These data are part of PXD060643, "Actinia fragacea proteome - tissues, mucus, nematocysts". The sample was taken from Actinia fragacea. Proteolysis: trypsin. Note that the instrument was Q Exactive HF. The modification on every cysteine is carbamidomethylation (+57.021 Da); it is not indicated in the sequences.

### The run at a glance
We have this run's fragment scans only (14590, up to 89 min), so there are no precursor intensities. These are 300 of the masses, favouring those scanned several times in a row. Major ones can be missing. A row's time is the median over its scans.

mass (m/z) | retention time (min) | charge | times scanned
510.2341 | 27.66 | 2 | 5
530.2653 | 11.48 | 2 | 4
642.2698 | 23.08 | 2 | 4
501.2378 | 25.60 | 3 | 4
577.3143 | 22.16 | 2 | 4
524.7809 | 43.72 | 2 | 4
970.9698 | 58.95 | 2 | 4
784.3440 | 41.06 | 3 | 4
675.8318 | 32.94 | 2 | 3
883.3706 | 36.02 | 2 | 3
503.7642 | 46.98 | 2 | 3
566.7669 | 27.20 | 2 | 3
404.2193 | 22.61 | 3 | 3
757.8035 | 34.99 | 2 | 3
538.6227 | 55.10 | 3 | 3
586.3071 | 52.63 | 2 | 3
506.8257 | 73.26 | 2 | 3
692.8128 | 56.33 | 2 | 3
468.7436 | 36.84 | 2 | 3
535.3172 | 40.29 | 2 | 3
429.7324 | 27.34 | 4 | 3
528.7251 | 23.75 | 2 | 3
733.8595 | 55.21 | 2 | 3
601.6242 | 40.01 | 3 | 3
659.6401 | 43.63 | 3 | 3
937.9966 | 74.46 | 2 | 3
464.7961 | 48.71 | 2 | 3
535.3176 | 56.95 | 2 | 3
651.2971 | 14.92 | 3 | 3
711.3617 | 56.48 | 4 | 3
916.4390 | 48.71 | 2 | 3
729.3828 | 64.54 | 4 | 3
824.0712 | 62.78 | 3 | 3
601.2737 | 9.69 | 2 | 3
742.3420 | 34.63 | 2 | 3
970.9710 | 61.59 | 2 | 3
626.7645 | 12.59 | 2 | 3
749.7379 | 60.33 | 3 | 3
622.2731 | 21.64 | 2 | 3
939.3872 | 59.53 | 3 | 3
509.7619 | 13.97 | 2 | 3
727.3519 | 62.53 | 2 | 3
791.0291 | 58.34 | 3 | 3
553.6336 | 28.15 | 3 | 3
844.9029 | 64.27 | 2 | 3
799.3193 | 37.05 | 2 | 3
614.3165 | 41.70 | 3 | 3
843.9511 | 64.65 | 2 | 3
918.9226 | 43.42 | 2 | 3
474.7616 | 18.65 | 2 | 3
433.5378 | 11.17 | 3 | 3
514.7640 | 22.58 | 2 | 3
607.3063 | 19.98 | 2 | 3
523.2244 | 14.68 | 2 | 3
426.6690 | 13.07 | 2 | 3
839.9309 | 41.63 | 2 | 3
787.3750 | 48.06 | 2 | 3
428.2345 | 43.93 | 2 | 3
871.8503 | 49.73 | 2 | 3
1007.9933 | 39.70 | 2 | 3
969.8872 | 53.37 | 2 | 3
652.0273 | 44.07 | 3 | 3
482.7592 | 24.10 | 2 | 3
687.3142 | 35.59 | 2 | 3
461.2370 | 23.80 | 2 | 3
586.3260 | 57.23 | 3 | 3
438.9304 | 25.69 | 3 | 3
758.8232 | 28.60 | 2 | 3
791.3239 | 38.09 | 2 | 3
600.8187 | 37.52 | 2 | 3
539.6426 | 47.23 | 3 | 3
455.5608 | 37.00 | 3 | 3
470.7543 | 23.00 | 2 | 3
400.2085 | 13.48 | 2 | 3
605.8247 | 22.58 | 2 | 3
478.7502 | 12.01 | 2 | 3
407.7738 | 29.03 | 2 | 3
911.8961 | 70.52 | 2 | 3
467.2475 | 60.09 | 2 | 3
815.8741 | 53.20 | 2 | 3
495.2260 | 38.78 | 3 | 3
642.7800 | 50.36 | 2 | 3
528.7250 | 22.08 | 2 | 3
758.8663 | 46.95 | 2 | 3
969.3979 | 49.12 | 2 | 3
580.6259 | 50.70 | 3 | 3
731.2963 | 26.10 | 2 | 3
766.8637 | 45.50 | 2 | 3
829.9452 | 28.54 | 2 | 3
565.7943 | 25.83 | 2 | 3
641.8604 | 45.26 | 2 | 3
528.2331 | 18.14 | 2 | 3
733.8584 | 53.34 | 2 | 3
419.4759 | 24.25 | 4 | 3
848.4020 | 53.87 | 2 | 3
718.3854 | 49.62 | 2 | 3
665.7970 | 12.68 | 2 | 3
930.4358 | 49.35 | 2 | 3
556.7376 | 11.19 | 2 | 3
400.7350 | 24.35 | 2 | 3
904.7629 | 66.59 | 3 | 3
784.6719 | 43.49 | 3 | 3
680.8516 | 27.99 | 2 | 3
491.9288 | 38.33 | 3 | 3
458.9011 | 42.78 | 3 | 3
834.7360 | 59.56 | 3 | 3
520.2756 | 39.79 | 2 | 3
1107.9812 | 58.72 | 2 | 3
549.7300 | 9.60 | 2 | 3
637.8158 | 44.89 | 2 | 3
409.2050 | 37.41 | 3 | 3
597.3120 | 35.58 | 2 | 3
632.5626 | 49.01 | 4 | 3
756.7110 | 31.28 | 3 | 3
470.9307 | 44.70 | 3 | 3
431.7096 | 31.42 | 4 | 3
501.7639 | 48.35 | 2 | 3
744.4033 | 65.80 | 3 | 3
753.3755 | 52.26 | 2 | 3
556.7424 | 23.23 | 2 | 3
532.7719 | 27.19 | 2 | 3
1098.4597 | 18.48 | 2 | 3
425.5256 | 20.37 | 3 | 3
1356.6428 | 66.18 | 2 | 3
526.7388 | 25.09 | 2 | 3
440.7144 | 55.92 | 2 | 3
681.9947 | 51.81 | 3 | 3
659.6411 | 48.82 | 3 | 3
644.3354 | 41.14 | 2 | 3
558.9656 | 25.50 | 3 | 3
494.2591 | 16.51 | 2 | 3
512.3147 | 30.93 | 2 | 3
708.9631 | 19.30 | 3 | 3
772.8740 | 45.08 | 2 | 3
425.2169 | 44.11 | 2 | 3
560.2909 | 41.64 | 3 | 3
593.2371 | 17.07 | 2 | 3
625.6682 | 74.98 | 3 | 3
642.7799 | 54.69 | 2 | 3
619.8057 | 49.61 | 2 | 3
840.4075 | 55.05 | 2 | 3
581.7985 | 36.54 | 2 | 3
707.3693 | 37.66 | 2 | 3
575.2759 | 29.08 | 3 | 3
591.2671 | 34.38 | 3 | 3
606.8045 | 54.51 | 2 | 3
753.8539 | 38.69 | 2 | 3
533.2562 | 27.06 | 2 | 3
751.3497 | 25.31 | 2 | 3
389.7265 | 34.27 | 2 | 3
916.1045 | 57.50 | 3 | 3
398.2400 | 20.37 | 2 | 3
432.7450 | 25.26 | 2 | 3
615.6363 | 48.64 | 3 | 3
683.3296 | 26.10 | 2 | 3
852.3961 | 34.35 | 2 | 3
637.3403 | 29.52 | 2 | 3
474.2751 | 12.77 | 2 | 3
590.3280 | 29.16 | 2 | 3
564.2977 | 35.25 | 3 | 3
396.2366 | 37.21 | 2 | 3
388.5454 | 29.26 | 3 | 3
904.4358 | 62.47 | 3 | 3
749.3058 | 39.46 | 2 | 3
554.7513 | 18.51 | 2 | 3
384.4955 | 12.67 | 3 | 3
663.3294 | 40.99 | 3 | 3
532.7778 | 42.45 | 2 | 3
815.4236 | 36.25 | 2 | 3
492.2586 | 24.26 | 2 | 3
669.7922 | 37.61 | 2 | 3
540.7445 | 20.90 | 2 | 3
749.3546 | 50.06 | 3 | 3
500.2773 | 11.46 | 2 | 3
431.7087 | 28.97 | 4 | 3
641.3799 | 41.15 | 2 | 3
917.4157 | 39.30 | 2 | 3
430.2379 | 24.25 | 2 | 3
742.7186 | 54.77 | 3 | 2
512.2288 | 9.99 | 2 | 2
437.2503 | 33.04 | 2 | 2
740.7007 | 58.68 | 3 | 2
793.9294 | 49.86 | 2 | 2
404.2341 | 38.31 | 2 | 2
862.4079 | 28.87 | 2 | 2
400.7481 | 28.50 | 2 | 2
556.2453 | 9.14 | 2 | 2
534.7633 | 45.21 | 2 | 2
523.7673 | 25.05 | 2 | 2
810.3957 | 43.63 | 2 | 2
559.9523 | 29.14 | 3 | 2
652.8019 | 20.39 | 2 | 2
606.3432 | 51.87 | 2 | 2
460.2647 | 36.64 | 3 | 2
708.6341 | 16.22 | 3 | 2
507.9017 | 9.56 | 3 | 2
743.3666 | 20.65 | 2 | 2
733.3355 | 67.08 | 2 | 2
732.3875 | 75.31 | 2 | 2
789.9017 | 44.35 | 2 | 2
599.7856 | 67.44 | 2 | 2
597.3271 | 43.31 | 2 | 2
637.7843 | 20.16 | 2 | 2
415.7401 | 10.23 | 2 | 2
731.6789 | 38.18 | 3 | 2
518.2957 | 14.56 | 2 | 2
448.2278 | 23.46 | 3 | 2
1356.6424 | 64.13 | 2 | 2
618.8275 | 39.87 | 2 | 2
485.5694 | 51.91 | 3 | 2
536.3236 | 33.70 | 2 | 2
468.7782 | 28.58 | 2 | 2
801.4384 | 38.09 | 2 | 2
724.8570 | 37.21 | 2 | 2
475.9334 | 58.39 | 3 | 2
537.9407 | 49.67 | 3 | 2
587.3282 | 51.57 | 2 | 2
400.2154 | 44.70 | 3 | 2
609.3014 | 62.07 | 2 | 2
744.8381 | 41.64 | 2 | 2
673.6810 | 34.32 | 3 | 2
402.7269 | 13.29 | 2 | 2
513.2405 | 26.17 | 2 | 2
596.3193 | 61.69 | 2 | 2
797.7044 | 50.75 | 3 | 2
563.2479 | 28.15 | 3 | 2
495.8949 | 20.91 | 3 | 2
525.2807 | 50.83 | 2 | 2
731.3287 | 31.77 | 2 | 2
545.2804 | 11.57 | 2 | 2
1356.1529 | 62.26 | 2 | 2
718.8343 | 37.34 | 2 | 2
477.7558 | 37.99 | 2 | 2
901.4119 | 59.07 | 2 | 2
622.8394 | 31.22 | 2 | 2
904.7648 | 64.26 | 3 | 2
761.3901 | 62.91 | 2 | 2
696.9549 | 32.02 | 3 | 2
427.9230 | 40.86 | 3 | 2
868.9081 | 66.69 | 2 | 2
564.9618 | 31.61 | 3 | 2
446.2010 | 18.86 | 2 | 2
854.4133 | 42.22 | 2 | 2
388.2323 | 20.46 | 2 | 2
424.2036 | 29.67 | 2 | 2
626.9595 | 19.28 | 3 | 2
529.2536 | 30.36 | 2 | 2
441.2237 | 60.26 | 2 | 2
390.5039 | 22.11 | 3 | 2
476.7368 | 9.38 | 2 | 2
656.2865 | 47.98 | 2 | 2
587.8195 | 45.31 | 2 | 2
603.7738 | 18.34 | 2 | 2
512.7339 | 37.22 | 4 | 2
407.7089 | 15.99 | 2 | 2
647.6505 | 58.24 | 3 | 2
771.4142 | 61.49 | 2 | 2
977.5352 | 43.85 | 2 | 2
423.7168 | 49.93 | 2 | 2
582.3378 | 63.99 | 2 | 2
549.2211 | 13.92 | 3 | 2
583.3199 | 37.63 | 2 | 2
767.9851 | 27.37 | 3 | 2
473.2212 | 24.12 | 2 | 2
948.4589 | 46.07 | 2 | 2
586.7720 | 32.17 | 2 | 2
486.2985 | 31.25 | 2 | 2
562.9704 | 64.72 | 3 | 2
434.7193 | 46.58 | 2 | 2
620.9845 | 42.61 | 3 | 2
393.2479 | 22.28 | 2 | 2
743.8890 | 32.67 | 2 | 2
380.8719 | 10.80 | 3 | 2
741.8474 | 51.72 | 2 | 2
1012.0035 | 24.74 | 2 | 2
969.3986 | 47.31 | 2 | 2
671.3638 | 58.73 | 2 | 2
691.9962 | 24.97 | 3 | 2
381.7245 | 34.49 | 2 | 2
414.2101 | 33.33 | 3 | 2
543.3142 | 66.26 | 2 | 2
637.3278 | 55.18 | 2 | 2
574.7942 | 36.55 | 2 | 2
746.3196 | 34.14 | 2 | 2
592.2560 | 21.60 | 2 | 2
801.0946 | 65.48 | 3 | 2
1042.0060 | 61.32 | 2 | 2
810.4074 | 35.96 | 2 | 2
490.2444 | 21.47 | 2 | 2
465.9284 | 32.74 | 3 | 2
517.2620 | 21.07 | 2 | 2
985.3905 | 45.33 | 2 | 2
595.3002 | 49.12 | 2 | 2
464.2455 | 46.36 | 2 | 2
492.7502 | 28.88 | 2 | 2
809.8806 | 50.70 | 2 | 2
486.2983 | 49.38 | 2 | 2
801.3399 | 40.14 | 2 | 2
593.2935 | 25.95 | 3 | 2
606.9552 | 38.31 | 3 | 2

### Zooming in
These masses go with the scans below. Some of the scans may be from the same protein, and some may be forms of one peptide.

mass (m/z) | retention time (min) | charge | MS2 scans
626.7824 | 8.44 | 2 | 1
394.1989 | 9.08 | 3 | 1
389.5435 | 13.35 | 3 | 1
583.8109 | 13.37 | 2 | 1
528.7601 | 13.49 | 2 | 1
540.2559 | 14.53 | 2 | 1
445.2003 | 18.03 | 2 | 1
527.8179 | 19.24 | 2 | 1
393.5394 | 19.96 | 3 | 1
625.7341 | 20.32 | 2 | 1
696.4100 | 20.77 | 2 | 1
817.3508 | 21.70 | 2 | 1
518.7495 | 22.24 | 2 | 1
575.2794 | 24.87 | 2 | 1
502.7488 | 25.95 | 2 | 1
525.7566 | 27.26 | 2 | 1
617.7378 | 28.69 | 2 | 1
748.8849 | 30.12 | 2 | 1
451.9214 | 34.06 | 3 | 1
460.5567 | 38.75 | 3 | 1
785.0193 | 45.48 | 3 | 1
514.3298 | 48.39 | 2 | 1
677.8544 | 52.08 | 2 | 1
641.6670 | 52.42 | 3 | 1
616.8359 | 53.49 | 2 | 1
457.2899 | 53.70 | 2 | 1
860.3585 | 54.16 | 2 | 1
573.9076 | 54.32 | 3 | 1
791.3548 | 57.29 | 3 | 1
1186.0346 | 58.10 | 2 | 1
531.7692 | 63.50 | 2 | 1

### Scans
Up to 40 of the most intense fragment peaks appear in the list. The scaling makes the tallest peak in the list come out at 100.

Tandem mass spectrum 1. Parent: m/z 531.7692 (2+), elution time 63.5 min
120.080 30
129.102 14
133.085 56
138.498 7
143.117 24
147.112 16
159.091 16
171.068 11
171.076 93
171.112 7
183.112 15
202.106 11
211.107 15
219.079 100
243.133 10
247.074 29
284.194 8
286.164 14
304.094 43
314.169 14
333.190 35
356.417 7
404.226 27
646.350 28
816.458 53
Peak identities: y1 at 147.112; y2 at 333.190; y3 at 404.226; y5 at 646.350; y7 at 816.458; b2 at 247.074; b3 at 304.094; y1-H2O at 129.102; a2 at 219.079; internal-GI-CO at 143.117; internal-GI at 171.112; internal-LE at 243.133; internal-GIL at 284.194; internal-LEA at 314.169; Imm-W at 159.091
Top candidate: DMGILEAWK (firm, 99%)
From: PC3-like endoprotease variant B (LOC116304938, A0A6P8ITN1, Actinia tenebrosa)

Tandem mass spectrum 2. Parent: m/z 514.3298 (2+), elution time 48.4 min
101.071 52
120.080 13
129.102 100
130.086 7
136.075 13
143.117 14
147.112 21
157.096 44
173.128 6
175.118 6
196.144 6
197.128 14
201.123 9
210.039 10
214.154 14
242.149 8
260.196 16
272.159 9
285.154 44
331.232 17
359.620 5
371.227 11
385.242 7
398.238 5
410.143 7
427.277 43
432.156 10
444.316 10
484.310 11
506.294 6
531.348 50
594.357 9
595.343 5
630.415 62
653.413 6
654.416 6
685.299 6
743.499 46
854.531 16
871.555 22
Peak identities: y1 at 147.112; y2 at 260.196; y3 at 331.232; y4 at 444.316; y5 at 531.348; y6 at 630.415; y7 at 743.499; y8 at 871.555; b2 at 157.096; b3 at 285.154; b4 at 398.238; y1-NH3 at 130.086; y8-NH3 at 854.531; y8-H2O^2+ at 427.277; a2 at 129.102; internal-SL-CO at 173.128; internal-SL at 201.123; internal-QI-CO at 214.154; internal-QI at 242.149; internal-SLA at 272.159; internal-VSLA at 371.227; internal-SLAI at 385.242; Imm-Q at 101.071
Top candidate: GVQIVSLAIK (firm, 99%)
From: Uncharacterized protein LOC116296661 (LOC116296661, A0A6P8I7A6, Actinia tenebrosa)

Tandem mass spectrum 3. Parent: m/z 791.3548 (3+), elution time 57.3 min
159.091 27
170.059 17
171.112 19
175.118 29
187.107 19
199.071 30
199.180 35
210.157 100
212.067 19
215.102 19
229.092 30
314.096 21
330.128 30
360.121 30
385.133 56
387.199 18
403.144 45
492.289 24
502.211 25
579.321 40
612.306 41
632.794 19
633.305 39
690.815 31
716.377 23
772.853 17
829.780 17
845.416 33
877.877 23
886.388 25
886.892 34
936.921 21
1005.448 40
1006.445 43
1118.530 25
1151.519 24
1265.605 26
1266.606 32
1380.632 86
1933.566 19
Peak identities: y1 at 175.118; y4 at 492.289; y5 at 579.321; y6 at 716.377; y7 at 845.416; y8 at 1005.448; y9 at 1118.530; y10 at 1265.605; y10^2+ at 633.305; y11 at 1380.632; y11^2+ at 690.815; y14^2+ at 886.388; b2 at 215.102; b3 at 330.128; b5 at 502.211; y14-NH3^2+ at 877.877; a2 at 187.107; internal-AV at 171.112; internal-NN at 229.092; internal-DDTA at 403.144; y14^2+ iso1 at 886.892; y8 iso1 at 1006.445; y10 iso1 at 1266.606
Top candidate: VDDTAVNNYN[Deamidated]FLCEHSGFIR (firm, 98%)
From: Vitelline membrane outer layer protein 1 homolog (LOC116292777, A0A6P8HLZ2, Actinia tenebrosa)

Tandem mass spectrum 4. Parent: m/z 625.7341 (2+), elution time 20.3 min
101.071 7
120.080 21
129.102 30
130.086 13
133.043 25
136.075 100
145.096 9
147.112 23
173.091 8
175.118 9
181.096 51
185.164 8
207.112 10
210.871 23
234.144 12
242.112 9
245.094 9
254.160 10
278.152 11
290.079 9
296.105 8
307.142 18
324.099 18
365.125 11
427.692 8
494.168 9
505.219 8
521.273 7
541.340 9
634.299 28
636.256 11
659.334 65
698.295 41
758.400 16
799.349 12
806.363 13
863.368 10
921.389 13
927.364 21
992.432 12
Peak identities: y1 at 147.112; y2 at 307.142; y5 at 698.295; y7 at 927.364; b2 at 324.099; y1-H2O at 129.102; y1-NH3 at 130.086; y5-CH4SO at 634.299; y7-CH4SO at 863.368; a2 at 296.105; Imm-F at 120.080; Imm-C(cam) at 133.043; Imm-Y at 136.075
Top candidate: YCNDPM[Oxidation]FCK (good, 85%); YCNDP[Oxidation]MFCK (speculative, 15%)
From: PC3-like endoprotease variant B (LOC116304938, A0A6P8ITN1, Actinia tenebrosa)

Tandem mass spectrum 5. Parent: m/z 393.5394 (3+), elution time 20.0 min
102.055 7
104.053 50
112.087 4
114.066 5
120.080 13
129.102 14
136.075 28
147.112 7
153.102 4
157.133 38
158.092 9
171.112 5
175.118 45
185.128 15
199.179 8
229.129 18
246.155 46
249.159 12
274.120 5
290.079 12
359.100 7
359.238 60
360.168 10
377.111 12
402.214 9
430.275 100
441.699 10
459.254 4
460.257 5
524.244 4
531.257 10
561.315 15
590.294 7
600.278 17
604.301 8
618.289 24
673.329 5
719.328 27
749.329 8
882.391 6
Peak identities: y1 at 175.118; y2 at 246.155; y3 at 359.238; y4 at 430.275; y5 at 561.315; b3 at 402.214; b4 at 531.257; b5 at 618.289; b6 at 749.329; y1-NH3 at 158.092; y2-NH3 at 229.129; b5-H2O at 600.278; a5 at 590.294; internal-AI-CO at 157.133; internal-AI at 185.128; internal-LC at 274.120; internal-CE at 290.079; internal-CES-H2O at 359.100; internal-CES at 377.111; Imm-E at 102.055; Imm-M at 104.053; Imm-R-NH3 at 112.087
Top candidate: KLCESMAIAR (firm, 99%)
From: Uncharacterized protein LOC116290139 (LOC116290139, A0A6P8H980, Actinia tenebrosa)

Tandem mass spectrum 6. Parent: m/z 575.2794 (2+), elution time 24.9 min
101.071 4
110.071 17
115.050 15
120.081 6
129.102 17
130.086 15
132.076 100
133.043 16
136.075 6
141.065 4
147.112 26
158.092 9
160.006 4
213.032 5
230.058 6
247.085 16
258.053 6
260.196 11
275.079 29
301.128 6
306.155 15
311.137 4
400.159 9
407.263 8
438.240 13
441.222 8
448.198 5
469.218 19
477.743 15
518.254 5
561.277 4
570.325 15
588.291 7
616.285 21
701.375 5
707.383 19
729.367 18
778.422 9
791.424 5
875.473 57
Peak identities: y1 at 147.112; y2 at 260.196; y3 at 407.263; y4 at 570.325; y5 at 707.383; y6 at 778.422; y7 at 875.473; y7^2+ at 438.240; y8^2+ at 518.254; b2 at 275.079; y1-H2O at 129.102; y1-NH3 at 130.086; b2-NH3 at 258.053; a2 at 247.085; internal-HY at 301.128; internal-PAH at 306.155; internal-YF at 311.137; internal-HYF at 448.198; internal-PAHY at 469.218; internal-HYFL at 561.277; internal-PAHYF at 616.285; internal-PAHYFL at 729.367; Imm-H at 110.071; Imm-F at 120.081; Imm-C(cam) at 133.043; Imm-Y at 136.075
Top candidate: NCPAHYFLK (firm, 99%)
From: Vitelline membrane outer layer protein 1 homolog (LOC116292777, A0A6P8HLZ2, Actinia tenebrosa)

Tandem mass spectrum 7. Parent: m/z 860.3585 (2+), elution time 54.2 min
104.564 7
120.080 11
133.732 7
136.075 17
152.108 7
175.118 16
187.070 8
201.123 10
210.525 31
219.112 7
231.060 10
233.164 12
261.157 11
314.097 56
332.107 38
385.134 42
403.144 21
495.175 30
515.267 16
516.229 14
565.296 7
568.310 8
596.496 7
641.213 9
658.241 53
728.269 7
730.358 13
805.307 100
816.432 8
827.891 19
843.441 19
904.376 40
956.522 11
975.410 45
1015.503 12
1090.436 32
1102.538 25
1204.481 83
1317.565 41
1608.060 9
Peak identities: y1 at 175.118; y3 at 495.175; y4 at 658.241; y5 at 805.307; y6 at 904.376; y7 at 975.410; y8 at 1090.436; y9 at 1204.481; y10 at 1317.565; b2 at 231.060; b3 at 332.107; b4 at 403.144; b5 at 516.229; y4-NH3 at 641.213; b3-H2O at 314.097; b4-H2O at 385.134; b7-NH3 at 728.269; internal-DA at 187.070; Imm-F at 120.080; Imm-Y at 136.075
Top candidate: DDTALNDAVFYCCR (firm, 99%)
From: Vitelline membrane outer layer protein 1 homolog (LOC116292777, A0A6P8HLZ2, Actinia tenebrosa)

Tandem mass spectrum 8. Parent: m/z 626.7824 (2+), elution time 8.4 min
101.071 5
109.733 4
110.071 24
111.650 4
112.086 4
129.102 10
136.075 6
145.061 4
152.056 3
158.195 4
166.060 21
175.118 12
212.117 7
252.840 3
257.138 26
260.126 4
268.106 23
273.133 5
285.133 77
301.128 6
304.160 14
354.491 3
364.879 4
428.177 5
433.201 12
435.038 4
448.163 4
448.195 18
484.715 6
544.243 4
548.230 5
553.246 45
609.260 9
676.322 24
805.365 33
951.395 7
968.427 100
Peak identities: y1 at 175.118; y2 at 304.160; y3 at 433.201; y4 at 548.230; y5 at 676.322; y6 at 805.365; y7 at 968.427; y7^2+ at 484.715; y8^2+ at 553.246; b2 at 285.133; b3 at 448.195; y7-NH3 at 951.395; y8-H2O^2+ at 544.243; a2 at 257.138; internal-HY-CO at 273.133; internal-HY at 301.128; Imm-H at 110.071; Imm-R-NH3 at 112.086; Imm-Y at 136.075
Top candidate: FHYEKDEER (firm, 99%)
From: Uncharacterized protein LOC116290139 (LOC116290139, A0A6P8H980, Actinia tenebrosa)

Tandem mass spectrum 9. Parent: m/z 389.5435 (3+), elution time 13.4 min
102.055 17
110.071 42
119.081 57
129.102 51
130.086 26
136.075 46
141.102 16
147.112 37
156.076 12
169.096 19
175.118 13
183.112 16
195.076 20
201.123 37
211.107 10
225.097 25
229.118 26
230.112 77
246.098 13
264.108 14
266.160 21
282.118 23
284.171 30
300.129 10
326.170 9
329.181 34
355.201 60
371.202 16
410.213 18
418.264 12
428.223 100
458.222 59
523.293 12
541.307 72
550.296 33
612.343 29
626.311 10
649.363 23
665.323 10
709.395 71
Peak identities: y1 at 147.112; y2 at 284.171; y3 at 371.202; y4 at 428.223; y5 at 541.307; y6 at 612.343; y7 at 709.395; y7^2+ at 355.201; b2 at 230.112; b3 at 329.181; b4 at 458.222; b6 at 626.311; y1-H2O at 129.102; y1-NH3 at 130.086; y2-H2O at 266.160; y4-H2O at 410.213; y5-H2O at 523.293; internal-PA-CO at 141.102; internal-PA at 169.096; internal-VE-CO at 201.123; internal-VE-H2O at 211.107; internal-SH at 225.097; internal-VE at 229.118; internal-GSH-H2O at 264.108; internal-GSH at 282.118; internal-VEP at 326.170; Imm-E at 102.055; Imm-H at 110.071
Top candidate: TQVEPALGSHK (firm, 99%)
From: Vitelline membrane outer layer protein 1 homolog (LOC116292777, A0A6P8HLZ2, Actinia tenebrosa)

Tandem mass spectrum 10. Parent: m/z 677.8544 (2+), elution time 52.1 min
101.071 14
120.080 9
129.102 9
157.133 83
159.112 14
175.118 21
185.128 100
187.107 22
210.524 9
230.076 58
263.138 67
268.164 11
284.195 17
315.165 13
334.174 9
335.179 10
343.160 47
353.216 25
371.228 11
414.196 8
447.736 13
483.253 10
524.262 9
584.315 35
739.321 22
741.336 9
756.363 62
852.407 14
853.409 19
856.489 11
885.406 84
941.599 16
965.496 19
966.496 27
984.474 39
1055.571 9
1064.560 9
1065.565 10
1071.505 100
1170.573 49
Peak identities: y1 at 175.118; y4 at 584.315; y6 at 756.363; y7 at 885.406; y8 at 984.474; y9 at 1071.505; y10 at 1170.573; b2 at 185.128; b3 at 284.195; b4 at 371.228; b4-H2O at 353.216; a2 at 157.133; internal-VS-CO at 159.112; internal-VS at 187.107; Imm-F at 120.080
Top candidate: AIVSVEGDYFVR (firm, 99%)
From: Uncharacterized protein LOC116296661 (LOC116296661, A0A6P8I7A6, Actinia tenebrosa)
Another precursor seems to contribute: IMAHAIQQAVLLGYNEEK, charge 3, m/z 676.69; its peaks: b5 at 524.262; y6 at 739.321; y7 at 852.407; y9 at 1064.560

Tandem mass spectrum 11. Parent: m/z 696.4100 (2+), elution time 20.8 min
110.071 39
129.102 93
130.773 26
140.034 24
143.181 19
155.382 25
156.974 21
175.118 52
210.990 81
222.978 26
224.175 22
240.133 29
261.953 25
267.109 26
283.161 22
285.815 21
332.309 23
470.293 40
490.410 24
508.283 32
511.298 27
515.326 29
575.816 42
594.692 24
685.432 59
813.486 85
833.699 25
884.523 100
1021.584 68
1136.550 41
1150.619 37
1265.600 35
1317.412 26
Peak identities: y1 at 175.118; y4 at 515.326; y6 at 685.432; y7 at 813.486; y8 at 884.523; y9 at 1021.584; y9^2+ at 511.298; y10 at 1150.619; y10^2+ at 575.816; b4 at 508.283; b2-H2O at 224.175; internal-EH at 267.109; Imm-H at 110.071
Top candidate: KLEHAQAVINLR (firm, 99%)
From: PC3-like endoprotease variant B (LOC116304938, A0A6P8ITN1, Actinia tenebrosa)

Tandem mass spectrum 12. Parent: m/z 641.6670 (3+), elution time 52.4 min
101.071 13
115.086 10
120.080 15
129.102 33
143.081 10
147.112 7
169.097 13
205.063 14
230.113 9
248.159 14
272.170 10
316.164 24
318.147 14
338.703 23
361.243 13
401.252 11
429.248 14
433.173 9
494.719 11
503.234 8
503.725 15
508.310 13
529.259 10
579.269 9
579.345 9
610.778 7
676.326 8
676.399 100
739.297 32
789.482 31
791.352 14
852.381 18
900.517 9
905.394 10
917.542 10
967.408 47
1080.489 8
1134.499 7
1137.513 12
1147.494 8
Peak identities: y1 at 147.112; y2 at 248.159; y3 at 361.243; y4 at 508.310; y5 at 579.345; y6 at 676.399; y6^2+ at 338.703; y7 at 789.482; y8 at 917.542; b2 at 143.081; b5 at 529.259; b6 at 676.326; b7 at 791.352; b8 at 905.394; b9^2+ at 503.725; b10 at 1134.499; y1-H2O at 129.102; y8-NH3 at 900.517; b9-H2O^2+ at 494.719; a2 at 115.086; internal-PA at 169.097; internal-TQ at 230.113; internal-PAF at 316.164; internal-LPAF at 429.248; Imm-Q at 101.071; Imm-F at 120.080
Top candidate: AAKEEFDNTQLPAFLTK (firm, 99%)
From: Uncharacterized protein LOC116290139 (LOC116290139, A0A6P8H980, Actinia tenebrosa)

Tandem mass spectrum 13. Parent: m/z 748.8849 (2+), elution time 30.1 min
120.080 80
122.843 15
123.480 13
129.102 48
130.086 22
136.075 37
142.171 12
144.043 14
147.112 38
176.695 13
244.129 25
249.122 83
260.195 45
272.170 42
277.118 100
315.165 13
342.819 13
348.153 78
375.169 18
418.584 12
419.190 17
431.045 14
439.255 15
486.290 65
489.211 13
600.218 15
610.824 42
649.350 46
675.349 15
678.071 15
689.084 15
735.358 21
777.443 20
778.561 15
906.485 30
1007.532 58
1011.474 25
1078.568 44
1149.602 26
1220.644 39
Peak identities: y1 at 147.112; y2 at 260.195; y4 at 486.290; y5 at 649.350; y6 at 777.443; y7 at 906.485; y8 at 1007.532; y9 at 1078.568; y10 at 1149.602; y11 at 1220.644; y11^2+ at 610.824; y12^2+ at 675.349; b2 at 277.118; b3 at 348.153; b4 at 419.190; b9 at 1011.474; y1-H2O at 129.102; y1-NH3 at 130.086; a2 at 249.122; internal-AAT at 244.129; internal-AAAT at 315.165; Imm-F at 120.080; Imm-Y at 136.075
Top candidate: FEAAATEKYPELK (firm, 99%)
From: Uncharacterized protein LOC116290139 (LOC116290139, A0A6P8H980, Actinia tenebrosa)

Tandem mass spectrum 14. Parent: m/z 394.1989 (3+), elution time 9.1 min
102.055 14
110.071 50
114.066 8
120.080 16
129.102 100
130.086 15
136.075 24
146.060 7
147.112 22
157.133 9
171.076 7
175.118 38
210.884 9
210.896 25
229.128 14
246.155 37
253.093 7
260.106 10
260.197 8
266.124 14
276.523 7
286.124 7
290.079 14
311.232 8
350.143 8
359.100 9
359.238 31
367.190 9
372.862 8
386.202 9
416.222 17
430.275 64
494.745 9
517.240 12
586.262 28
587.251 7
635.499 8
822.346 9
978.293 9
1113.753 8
Peak identities: y1 at 175.118; y2 at 246.155; y3 at 359.238; y4 at 430.275; b4 at 517.240; b7 at 822.346; y2-NH3 at 229.128; b5-H2O at 586.262; b5-NH3 at 587.251; precursor-CH4SO^3+ at 372.862; Imm-E at 102.055
Top candidate: KVCESM[Oxidation]AIAR (firm, 99%)
From: Uncharacterized protein LOC116290139 (LOC116290139, A0A6P8H980, Actinia tenebrosa)

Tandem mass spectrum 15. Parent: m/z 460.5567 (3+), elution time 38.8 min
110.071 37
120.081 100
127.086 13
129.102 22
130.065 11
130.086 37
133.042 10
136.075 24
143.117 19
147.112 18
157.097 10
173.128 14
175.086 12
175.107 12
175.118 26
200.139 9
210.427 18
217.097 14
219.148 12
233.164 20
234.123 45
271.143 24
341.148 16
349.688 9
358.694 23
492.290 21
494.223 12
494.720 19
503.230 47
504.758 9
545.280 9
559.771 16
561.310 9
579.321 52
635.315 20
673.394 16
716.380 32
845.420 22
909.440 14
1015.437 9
Relative to scan 3, the neutral mass is about 992.39 Da lighter. Shared peaks include that scan's y1, y4, y5, y6 and y7.
Peak identities: y1 at 175.118; y4 at 492.290; y5 at 579.321; y6 at 716.380; y6^2+ at 358.694; y7 at 845.420; y8^2+ at 503.230; y9^2+ at 559.771; y5-H2O at 561.310; y6-H2O^2+ at 349.688; y8-H2O^2+ at 494.223; y8-NH3^2+ at 494.720; a2 at 234.123; Imm-H at 110.071; Imm-F at 120.081; Imm-C(cam) at 133.042
Top candidate: NFLCEHSGFIR (firm, 99%)
From: Vitelline membrane outer layer protein 1 homolog (LOC116292777, A0A6P8HLZ2, Actinia tenebrosa)

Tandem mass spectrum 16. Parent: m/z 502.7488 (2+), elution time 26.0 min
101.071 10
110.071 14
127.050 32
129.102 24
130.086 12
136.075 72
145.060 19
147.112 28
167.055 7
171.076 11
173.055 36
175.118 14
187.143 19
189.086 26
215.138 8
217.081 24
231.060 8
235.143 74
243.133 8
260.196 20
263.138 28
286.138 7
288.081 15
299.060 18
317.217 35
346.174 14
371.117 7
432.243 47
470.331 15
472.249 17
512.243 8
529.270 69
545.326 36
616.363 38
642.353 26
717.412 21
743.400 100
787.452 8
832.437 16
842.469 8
Peak identities: y1 at 147.112; y2 at 260.196; y3 at 317.217; y4 at 432.243; y5 at 545.326; y6 at 616.363; y7 at 717.412; y8 at 832.437; b2 at 173.055; b3 at 288.081; y1-H2O at 129.102; y1-NH3 at 130.086; b4-H2O at 371.117; a2 at 145.060; internal-LN[Deamidated]G at 286.138
Top candidate: GDDTALN[Deamidated]GIK (firm, 99%)
From: Vitelline membrane outer layer protein 1 homolog (LOC116292777, A0A6P8HLZ2, Actinia tenebrosa)

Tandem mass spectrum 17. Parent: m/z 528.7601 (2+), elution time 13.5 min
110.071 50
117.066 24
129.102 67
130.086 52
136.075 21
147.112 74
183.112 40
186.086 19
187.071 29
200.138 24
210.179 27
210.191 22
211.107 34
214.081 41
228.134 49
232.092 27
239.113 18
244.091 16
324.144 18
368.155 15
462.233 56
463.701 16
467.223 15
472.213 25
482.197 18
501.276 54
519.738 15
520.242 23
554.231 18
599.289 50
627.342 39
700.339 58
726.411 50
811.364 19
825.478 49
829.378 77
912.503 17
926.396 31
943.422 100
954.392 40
Peak identities: y1 at 147.112; y3 at 462.233; y4 at 599.289; y5 at 700.339; y6 at 829.378; y7 at 943.422; y7^2+ at 472.213; b2 at 228.134; y1-H2O at 129.102; y1-NH3 at 130.086; y6-H2O at 811.364; y7-NH3 at 926.396; y7-NH3^2+ at 463.701; b2-NH3 at 211.107; a2 at 200.138; precursor-NH3^2+ at 520.242; internal-TH at 239.113; internal-NE at 244.091; internal-HW at 324.144; internal-ETH at 368.155; internal-NETH at 482.197; internal-ETHW at 554.231; Imm-H at 110.071
Top candidate: LNETHWEK (firm, 99%)
From: Uncharacterized protein LOC116296661 (LOC116296661, A0A6P8I7A6, Actinia tenebrosa)

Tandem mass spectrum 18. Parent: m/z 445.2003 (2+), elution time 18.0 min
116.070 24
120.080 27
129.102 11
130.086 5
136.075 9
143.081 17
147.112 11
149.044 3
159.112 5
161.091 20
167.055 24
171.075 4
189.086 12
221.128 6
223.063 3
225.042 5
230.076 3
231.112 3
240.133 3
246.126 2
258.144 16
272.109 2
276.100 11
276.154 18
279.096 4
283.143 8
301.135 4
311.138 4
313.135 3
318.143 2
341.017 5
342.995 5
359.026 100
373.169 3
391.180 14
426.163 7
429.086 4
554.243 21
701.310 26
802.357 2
Peak identities: y1 at 147.112; y2 at 276.154; y3 at 391.180; y4 at 554.243; y5 at 701.310; y6 at 802.357; b2 at 189.086; y1-H2O at 129.102; y1-NH3 at 130.086; y2-H2O at 258.144; y3-H2O at 373.169; b2-H2O at 171.075; b3-H2O at 318.143; a2 at 161.091; internal-YD at 279.096; internal-FY-CO at 283.143; internal-FY at 311.138; internal-FYD at 426.163; Imm-F at 120.080; Imm-Y at 136.075
Top candidate: STFYDEK (firm, 99%)
From: PC3-like endoprotease variant B (LOC116304938, A0A6P8ITN1, Actinia tenebrosa)

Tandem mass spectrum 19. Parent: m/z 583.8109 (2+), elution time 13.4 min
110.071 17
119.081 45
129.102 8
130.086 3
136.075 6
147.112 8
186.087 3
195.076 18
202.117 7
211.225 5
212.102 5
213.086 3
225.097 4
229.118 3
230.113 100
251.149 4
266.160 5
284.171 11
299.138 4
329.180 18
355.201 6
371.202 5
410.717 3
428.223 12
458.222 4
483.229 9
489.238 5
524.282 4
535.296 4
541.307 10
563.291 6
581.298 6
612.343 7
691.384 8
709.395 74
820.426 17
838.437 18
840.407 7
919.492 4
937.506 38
Same neutral mass as scan 9, at another charge and at about the same time. Recurring here: scan 9's y1, y2, y3, y4, y5, y6, y7 and y7^2+.
Peak identities: y1 at 147.112; y2 at 284.171; y3 at 371.202; y4 at 428.223; y5 at 541.307; y6 at 612.343; y7 at 709.395; y7^2+ at 355.201; y8 at 838.437; y9 at 937.506; b2 at 230.113; b3 at 329.180; b4 at 458.222; y1-H2O at 129.102; y1-NH3 at 130.086; y2-H2O at 266.160; y5-NH3 at 524.282; y7-H2O at 691.384; y8-H2O at 820.426; y8-H2O^2+ at 410.717; y9-H2O at 919.492; b2-H2O at 212.102; b2-NH3 at 213.086; a2 at 202.117; internal-SH at 225.097; internal-VE at 229.118; internal-PALGSH at 563.291; Imm-H at 110.071
Top candidate: TQVEPALGSHK (firm, 99%)
From: Vitelline membrane outer layer protein 1 homolog (LOC116292777, A0A6P8HLZ2, Actinia tenebrosa)

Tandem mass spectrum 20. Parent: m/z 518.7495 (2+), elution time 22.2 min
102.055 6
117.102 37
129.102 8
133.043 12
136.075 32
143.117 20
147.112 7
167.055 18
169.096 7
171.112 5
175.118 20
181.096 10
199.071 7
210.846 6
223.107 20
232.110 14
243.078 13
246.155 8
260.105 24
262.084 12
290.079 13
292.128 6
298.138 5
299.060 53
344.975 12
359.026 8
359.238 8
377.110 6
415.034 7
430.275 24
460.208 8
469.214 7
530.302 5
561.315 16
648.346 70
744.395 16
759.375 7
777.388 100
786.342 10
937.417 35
Compared with scan 14, the neutral mass is about 144.09 Da lighter. The peaks in common include scan 14's y1, y2, y3 and y4.
Peak identities: y1 at 175.118; y2 at 246.155; y3 at 359.238; y4 at 430.275; y5 at 561.315; y6 at 648.346; y7 at 777.388; y8 at 937.417; y8^2+ at 469.214; b2 at 260.105; y7-H2O at 759.375; y8-H2O^2+ at 460.208; a2 at 232.110; internal-CE-CO at 262.084; internal-CE at 290.079; internal-CES at 377.110; Imm-E at 102.055; Imm-C(cam) at 133.043
Top candidate: VCESMAIAR (firm, 99%)
From: Uncharacterized protein LOC116290139 (LOC116290139, A0A6P8H980, Actinia tenebrosa)

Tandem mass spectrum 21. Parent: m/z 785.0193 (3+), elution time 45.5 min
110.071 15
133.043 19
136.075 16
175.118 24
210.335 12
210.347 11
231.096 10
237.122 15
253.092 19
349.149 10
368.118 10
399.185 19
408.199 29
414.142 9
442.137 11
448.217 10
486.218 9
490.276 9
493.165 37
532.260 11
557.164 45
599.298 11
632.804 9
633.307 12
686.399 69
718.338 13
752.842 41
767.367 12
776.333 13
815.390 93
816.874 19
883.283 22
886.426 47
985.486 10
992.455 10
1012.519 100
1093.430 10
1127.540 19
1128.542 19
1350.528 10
Peak identities: y1 at 175.118; y4 at 532.260; y5 at 718.338; y6 at 815.390; y6^2+ at 408.199; y7 at 886.426; y8 at 985.486; b10 at 1093.430; b13-H2O at 1350.528; a2 at 237.122; Imm-H at 110.071; Imm-C(cam) at 133.043; Imm-Y at 136.075
Top candidate: TYCGSHSNSVTSSVAPWGNWR (good, 90%)
From: Vitelline membrane outer layer protein 1 homolog (LOC116292777, A0A6P8HLZ2, Actinia tenebrosa)

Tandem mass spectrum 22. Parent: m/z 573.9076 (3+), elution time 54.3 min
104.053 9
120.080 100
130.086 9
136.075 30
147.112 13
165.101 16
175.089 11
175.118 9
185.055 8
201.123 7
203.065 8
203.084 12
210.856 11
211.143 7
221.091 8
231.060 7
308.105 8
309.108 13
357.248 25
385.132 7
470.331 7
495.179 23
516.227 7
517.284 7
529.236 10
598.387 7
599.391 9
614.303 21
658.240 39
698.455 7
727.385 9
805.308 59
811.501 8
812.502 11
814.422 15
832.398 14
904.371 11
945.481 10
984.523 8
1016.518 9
The same neutral mass as scan 7, at another charge and at about the same time. The peaks in common include scan 7's b2, b5, y1, y3, y4, y5 and y6.
Peak identities: y1 at 175.118; y3 at 495.179; y4 at 658.240; y5 at 805.308; y6 at 904.371; b2 at 231.060; b5 at 516.227; b4-H2O at 385.132; a2 at 203.065; Imm-F at 120.080; Imm-Y at 136.075
Top candidate: DDTALNDAVFYCCR (firm, 99%)
From: Vitelline membrane outer layer protein 1 homolog (LOC116292777, A0A6P8HLZ2, Actinia tenebrosa)

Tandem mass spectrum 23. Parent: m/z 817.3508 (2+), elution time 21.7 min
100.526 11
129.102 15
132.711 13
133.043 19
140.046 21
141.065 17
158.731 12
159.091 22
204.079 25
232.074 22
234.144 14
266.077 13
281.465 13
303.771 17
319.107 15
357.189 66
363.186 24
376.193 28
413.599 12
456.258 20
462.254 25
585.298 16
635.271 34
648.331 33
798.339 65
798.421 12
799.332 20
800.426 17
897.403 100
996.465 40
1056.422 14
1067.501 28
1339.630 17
Peak identities: y4 at 376.193; y7 at 635.271; y8 at 798.339; y9 at 897.403; y10 at 996.465; y11 at 1067.501; b2 at 232.074; b3 at 319.107; a1 at 133.043; a2 at 204.079
Top candidate: CASTM[Oxidation]AVVYSGDSGGR (firm, 99%)
From: PC3-like endoprotease variant B (LOC116304938, A0A6P8ITN1, Actinia tenebrosa)

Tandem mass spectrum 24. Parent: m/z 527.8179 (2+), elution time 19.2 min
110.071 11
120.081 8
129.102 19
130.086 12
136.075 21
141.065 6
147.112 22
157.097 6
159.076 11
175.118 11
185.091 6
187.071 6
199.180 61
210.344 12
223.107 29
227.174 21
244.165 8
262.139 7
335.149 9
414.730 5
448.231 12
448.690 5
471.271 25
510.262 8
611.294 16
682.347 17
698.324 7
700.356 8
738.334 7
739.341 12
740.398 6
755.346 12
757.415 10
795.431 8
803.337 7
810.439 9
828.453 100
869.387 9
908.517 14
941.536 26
Peak identities: y1 at 147.112; y2 at 262.139; y6 at 757.415; y7 at 828.453; y7^2+ at 414.730; y8 at 941.536; y8^2+ at 471.271; b2 at 227.174; b8 at 908.517; y1-H2O at 129.102; y1-NH3 at 130.086; y7-H2O at 810.439; a2 at 199.180
Top candidate: LLAERPLDK (firm, 99%)
From: PC3-like endoprotease variant B (LOC116304938, A0A6P8ITN1, Actinia tenebrosa)

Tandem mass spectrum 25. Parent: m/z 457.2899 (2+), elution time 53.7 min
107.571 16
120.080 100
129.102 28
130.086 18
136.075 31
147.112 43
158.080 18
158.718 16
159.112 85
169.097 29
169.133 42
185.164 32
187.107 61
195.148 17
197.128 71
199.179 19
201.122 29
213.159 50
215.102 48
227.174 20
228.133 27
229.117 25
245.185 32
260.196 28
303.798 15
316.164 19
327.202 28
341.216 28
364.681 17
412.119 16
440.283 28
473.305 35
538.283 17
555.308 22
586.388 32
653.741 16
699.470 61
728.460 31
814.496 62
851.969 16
Peak identities: y1 at 147.112; y2 at 260.196; y4 at 473.305; y5 at 586.388; y6 at 699.470; y7 at 814.496; b2 at 215.102; b5 at 555.308; y1-H2O at 129.102; y1-NH3 at 130.086; b5-NH3 at 538.283; a2 at 187.107; internal-LNV at 327.202; internal-ILN at 341.216; internal-ILNV at 440.283
Top candidate: VDILNVIK (good, 90%); VDLNILVK (speculative, 10%)
From: Endothelin-converting enzyme 1-like (LOC116291405, A0A6P8HDF4, Actinia tenebrosa)

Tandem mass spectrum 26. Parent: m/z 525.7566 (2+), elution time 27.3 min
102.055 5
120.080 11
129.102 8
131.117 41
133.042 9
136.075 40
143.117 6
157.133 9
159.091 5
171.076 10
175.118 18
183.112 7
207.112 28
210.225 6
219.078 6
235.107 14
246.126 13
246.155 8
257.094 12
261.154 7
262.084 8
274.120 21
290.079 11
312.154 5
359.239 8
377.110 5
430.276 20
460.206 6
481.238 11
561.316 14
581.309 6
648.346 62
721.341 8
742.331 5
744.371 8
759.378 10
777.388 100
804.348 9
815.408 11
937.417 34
Against scan 5, this peptide measures about 128.10 Da lighter. Recurring here: that scan's y1, y2, y3, y4 and y5. Shifted by that mass: scan 5's b3 to 274.120 (b2 here).
Peak identities: y1 at 175.118; y2 at 246.155; y3 at 359.239; y4 at 430.276; y5 at 561.316; y6 at 648.346; y7 at 777.388; y8 at 937.417; b2 at 274.120; y7-H2O at 759.378; y8-H2O^2+ at 460.206; a2 at 246.126; internal-SM at 219.078; internal-CE-CO at 262.084; internal-CE at 290.079; internal-CES at 377.110; Imm-E at 102.055; Imm-C(cam) at 133.042
Top candidate: LCESMAIAR (firm, 99%)
From: Uncharacterized protein LOC116290139 (LOC116290139, A0A6P8H980, Actinia tenebrosa)

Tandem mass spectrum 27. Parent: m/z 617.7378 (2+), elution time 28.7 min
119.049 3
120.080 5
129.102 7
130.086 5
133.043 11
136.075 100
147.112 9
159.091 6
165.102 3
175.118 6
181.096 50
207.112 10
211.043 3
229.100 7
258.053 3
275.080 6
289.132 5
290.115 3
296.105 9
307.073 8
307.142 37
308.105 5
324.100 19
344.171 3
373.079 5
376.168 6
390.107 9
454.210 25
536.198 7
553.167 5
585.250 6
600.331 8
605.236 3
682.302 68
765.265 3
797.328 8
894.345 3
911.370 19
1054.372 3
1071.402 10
Against scan 4, the neutral mass is about 15.99 Da lighter. The peaks in common include that scan's b2, y1 and y2. Shifted by that mass: that scan's y5 to 682.302, y7 to 911.370.
Peak identities: y1 at 147.112; y2 at 307.142; y3 at 454.210; y4 at 585.250; y5 at 682.302; y6 at 797.328; y7 at 911.370; y8 at 1071.402; b2 at 324.100; b4 at 553.167; y1-H2O at 129.102; y1-NH3 at 130.086; y2-H2O at 289.132; y2-NH3 at 290.115; y7-NH3 at 894.345; y8-NH3 at 1054.372; a2 at 296.105; internal-PM at 229.100; internal-CN at 275.080; internal-FC at 308.105; internal-PMF at 376.168; internal-CND at 390.107; internal-PMFC at 536.198; Imm-F at 120.080; Imm-C(cam) at 133.043; Imm-Y at 136.075
Top candidate: YCNDPMFCK (firm, 99%)
From: PC3-like endoprotease variant B (LOC116304938, A0A6P8ITN1, Actinia tenebrosa)

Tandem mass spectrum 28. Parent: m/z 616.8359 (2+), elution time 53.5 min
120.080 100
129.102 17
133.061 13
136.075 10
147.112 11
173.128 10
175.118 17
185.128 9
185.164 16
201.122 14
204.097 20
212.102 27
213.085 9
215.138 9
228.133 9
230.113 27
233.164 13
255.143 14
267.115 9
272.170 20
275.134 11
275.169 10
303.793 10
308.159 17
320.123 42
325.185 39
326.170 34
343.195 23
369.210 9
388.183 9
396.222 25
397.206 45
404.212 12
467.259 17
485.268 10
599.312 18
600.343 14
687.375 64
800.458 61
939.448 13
Peak identities: y1 at 175.118; y2 at 272.170; y5 at 600.343; y6 at 687.375; y7 at 800.458; b3 at 320.123; y2-NH3 at 255.143; internal-NIP at 325.185; Imm-F at 120.080
Top candidate: GDFLISTNIPR (firm, 99%)
From: Endothelin-converting enzyme 1-like isoform X2 (LOC116304220, A0A6P8IRK7, Actinia tenebrosa)

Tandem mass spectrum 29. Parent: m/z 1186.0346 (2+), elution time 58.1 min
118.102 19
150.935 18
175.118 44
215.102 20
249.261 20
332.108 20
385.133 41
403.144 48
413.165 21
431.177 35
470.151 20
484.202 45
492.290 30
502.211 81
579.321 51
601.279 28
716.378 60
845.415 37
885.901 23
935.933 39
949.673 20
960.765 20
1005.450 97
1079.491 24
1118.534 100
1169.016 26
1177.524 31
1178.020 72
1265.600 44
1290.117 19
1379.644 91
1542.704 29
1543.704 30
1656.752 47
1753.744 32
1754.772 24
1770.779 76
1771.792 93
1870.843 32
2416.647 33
Relative to scan 3, the neutral mass is about 0.99 Da lighter. Shared peaks include scan 3's y1, y4, y5, y6, y7, y8, y9 and y10. Shifted by that mass, divided by the ion's charge: that scan's y11 to 1379.644, y14^2+ to 885.901.
Peak identities: y1 at 175.118; y4 at 492.290; y5 at 579.321; y6 at 716.378; y7 at 845.415; y8 at 1005.450; y9 at 1118.534; y10 at 1265.600; y11 at 1379.644; y12 at 1542.704; y13 at 1656.752; y14 at 1770.779; y14^2+ at 885.901; b2 at 215.102; b4 at 431.177; b5 at 502.211; b6 at 601.279; b4-H2O at 413.165; b5-H2O at 484.202; precursor-NH3^2+ at 1177.524; internal-DDT at 332.108; internal-DDTA at 403.144; precursor-NH3^2+ iso1 at 1178.020; y12 iso1 at 1543.704; y14 iso1 at 1771.792
Top candidate: VDDTAVNNYNFLCEHSGFIR (good, 90%)
From: Vitelline membrane outer layer protein 1 homolog (LOC116292777, A0A6P8HLZ2, Actinia tenebrosa)

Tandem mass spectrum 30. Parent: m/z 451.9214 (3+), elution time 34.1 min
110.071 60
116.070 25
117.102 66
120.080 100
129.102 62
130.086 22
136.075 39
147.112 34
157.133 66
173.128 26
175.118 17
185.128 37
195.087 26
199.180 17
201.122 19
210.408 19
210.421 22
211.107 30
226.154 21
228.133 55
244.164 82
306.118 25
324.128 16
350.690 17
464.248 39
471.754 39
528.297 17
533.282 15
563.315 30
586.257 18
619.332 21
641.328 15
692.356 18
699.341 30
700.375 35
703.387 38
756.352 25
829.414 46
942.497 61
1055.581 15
Peak identities: y1 at 147.112; y2 at 244.164; y4 at 464.248; y5 at 563.315; y6 at 700.375; y6^2+ at 350.690; y7 at 829.414; y8 at 942.497; y8^2+ at 471.754; y9 at 1055.581; y9^2+ at 528.297; b2 at 228.133; y1-H2O at 129.102; y1-NH3 at 130.086; y2-H2O at 226.154; y11-NH3^2+ at 619.332; b2-NH3 at 211.107; internal-AI-CO at 157.133; internal-AI at 185.128; Imm-H at 110.071; Imm-Y at 136.075
Top candidate: VQAILEHVGYPK (firm, 99%)
From: Endothelin-converting enzyme 1-like (LOC116291405, A0A6P8HDF4, Actinia tenebrosa)

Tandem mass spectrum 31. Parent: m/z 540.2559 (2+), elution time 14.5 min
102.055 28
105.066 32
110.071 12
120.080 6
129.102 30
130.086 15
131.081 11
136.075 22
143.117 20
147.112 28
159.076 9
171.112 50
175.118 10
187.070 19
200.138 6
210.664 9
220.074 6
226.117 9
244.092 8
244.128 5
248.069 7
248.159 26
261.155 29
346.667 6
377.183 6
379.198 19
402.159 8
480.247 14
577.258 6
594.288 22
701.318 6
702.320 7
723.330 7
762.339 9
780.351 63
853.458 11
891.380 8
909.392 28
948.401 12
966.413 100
Peak identities: y1 at 147.112; y2 at 248.159; y3 at 379.198; y4 at 480.247; y5 at 594.288; y6 at 723.330; y7 at 780.351; y8 at 909.392; y9 at 966.413; b2 at 171.112; y1-H2O at 129.102; y1-NH3 at 130.086; y5-NH3 at 577.258; y7-H2O at 762.339; y8-H2O at 891.380; y9-H2O at 948.401; a2 at 143.117; internal-GE-CO at 159.076; internal-GE at 187.070; internal-EN at 244.092; internal-GENT at 402.159; Imm-E at 102.055
Top candidate: LGEGENTMTK (firm, 99%)
From: Sorting nexin (LOC116301225, A0A6P8IHR3, Actinia tenebrosa)

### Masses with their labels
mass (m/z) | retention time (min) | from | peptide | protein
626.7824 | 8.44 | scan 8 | FHYEKDEER | Uncharacterized protein LOC116290139 (A0A6P8H980)
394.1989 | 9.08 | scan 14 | KVCESM[Oxidation]AIAR | Uncharacterized protein LOC116290139 (A0A6P8H980)
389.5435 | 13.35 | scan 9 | TQVEPALGSHK | Vitelline membrane outer layer protein 1 homolog (A0A6P8HLZ2)
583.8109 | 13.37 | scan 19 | TQVEPALGSHK | Vitelline membrane outer layer protein 1 homolog (A0A6P8HLZ2)
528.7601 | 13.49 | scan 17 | LNETHWEK | Uncharacterized protein LOC116296661 (A0A6P8I7A6)
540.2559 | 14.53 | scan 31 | LGEGENTMTK | Sorting nexin (A0A6P8IHR3)
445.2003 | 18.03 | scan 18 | STFYDEK | PC3-like endoprotease variant B (A0A6P8ITN1)
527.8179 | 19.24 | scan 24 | LLAERPLDK | PC3-like endoprotease variant B (A0A6P8ITN1)
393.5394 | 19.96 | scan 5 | KLCESMAIAR | Uncharacterized protein LOC116290139 (A0A6P8H980)
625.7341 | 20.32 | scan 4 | YCNDPM[Oxidation]FCK (site uncertain) | PC3-like endoprotease variant B (A0A6P8ITN1)
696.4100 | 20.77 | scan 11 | KLEHAQAVINLR | PC3-like endoprotease variant B (A0A6P8ITN1)
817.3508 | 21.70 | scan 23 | CASTM[Oxidation]AVVYSGDSGGR | PC3-like endoprotease variant B (A0A6P8ITN1)
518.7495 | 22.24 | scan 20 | VCESMAIAR | Uncharacterized protein LOC116290139 (A0A6P8H980)
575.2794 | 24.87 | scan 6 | NCPAHYFLK | Vitelline membrane outer layer protein 1 homolog (A0A6P8HLZ2)
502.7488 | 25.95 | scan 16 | GDDTALN[Deamidated]GIK | Vitelline membrane outer layer protein 1 homolog (A0A6P8HLZ2)
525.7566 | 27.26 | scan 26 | LCESMAIAR | Uncharacterized protein LOC116290139 (A0A6P8H980)
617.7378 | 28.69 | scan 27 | YCNDPMFCK | PC3-like endoprotease variant B (A0A6P8ITN1)
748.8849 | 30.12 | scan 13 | FEAAATEKYPELK | Uncharacterized protein LOC116290139 (A0A6P8H980)
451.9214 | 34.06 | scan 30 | VQAILEHVGYPK | Endothelin-converting enzyme 1-like (A0A6P8HDF4)
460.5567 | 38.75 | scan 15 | NFLCEHSGFIR | Vitelline membrane outer layer protein 1 homolog (A0A6P8HLZ2)
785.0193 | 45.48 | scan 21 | TYCGSHSNSVTSSVAPWGNWR | Vitelline membrane outer layer protein 1 homolog (A0A6P8HLZ2)
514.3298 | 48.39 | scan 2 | GVQIVSLAIK | Uncharacterized protein LOC116296661 (A0A6P8I7A6)
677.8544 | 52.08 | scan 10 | AIVSVEGDYFVR | Uncharacterized protein LOC116296661 (A0A6P8I7A6)
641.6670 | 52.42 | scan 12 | AAKEEFDNTQLPAFLTK | Uncharacterized protein LOC116290139 (A0A6P8H980)
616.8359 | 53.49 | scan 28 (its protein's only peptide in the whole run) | GDFLISTNIPR | Endothelin-converting enzyme 1-like isoform X2 (A0A6P8IRK7) (rests on one peptide)
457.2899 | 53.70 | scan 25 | VDILNVIK | Endothelin-converting enzyme 1-like (A0A6P8HDF4)
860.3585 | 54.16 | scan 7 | DDTALNDAVFYCCR | Vitelline membrane outer layer protein 1 homolog (A0A6P8HLZ2)
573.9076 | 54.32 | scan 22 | DDTALNDAVFYCCR | Vitelline membrane outer layer protein 1 homolog (A0A6P8HLZ2)
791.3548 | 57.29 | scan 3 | VDDTAVNNYN[Deamidated]FLCEHSGFIR | Vitelline membrane outer layer protein 1 homolog (A0A6P8HLZ2)
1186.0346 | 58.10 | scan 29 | VDDTAVNNYNFLCEHSGFIR | Vitelline membrane outer layer protein 1 homolog (A0A6P8HLZ2)
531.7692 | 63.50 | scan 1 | DMGILEAWK | PC3-like endoprotease variant B (A0A6P8ITN1)

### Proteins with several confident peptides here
- Scans 1, 4, 11, 18, 23, 24 and 27: 6 peptides of PC3-like endoprotease variant B (LOC116304938, A0A6P8ITN1, Actinia tenebrosa). These scans cover residues 133-141, 158-166, 351-373, 518-529 and 550-558 of its 695 residues.
- Scans 2, 10 and 17: 3 peptides of Uncharacterized protein LOC116296661 (LOC116296661, A0A6P8I7A6, Actinia tenebrosa). These scans cover residues 11-18, 74-83 and 91-102 of its 104 residues.
- Scans 3, 6, 7, 9, 15, 16, 19, 21, 22 and 29: 7 peptides of Vitelline membrane outer layer protein 1 homolog (LOC116292777, A0A6P8HLZ2, Actinia tenebrosa). These scans cover residues 26-35, 40-60, 64-72, 85-104 and 136-160 of its 170 residues.
- Scans 5, 8, 12, 13, 14, 20 and 26: 7 peptides of Uncharacterized protein LOC116290139 (LOC116290139, A0A6P8H980, Actinia tenebrosa). These scans cover residues 62-71, 107-115, 288-297, 344-360 and 394-406 of its 430 residues.
- Scans 25 and 30: 2 peptides of Endothelin-converting enzyme 1-like (LOC116291405, A0A6P8HDF4, Actinia tenebrosa). These scans cover residues 270-277 and 467-478 of its 740 residues.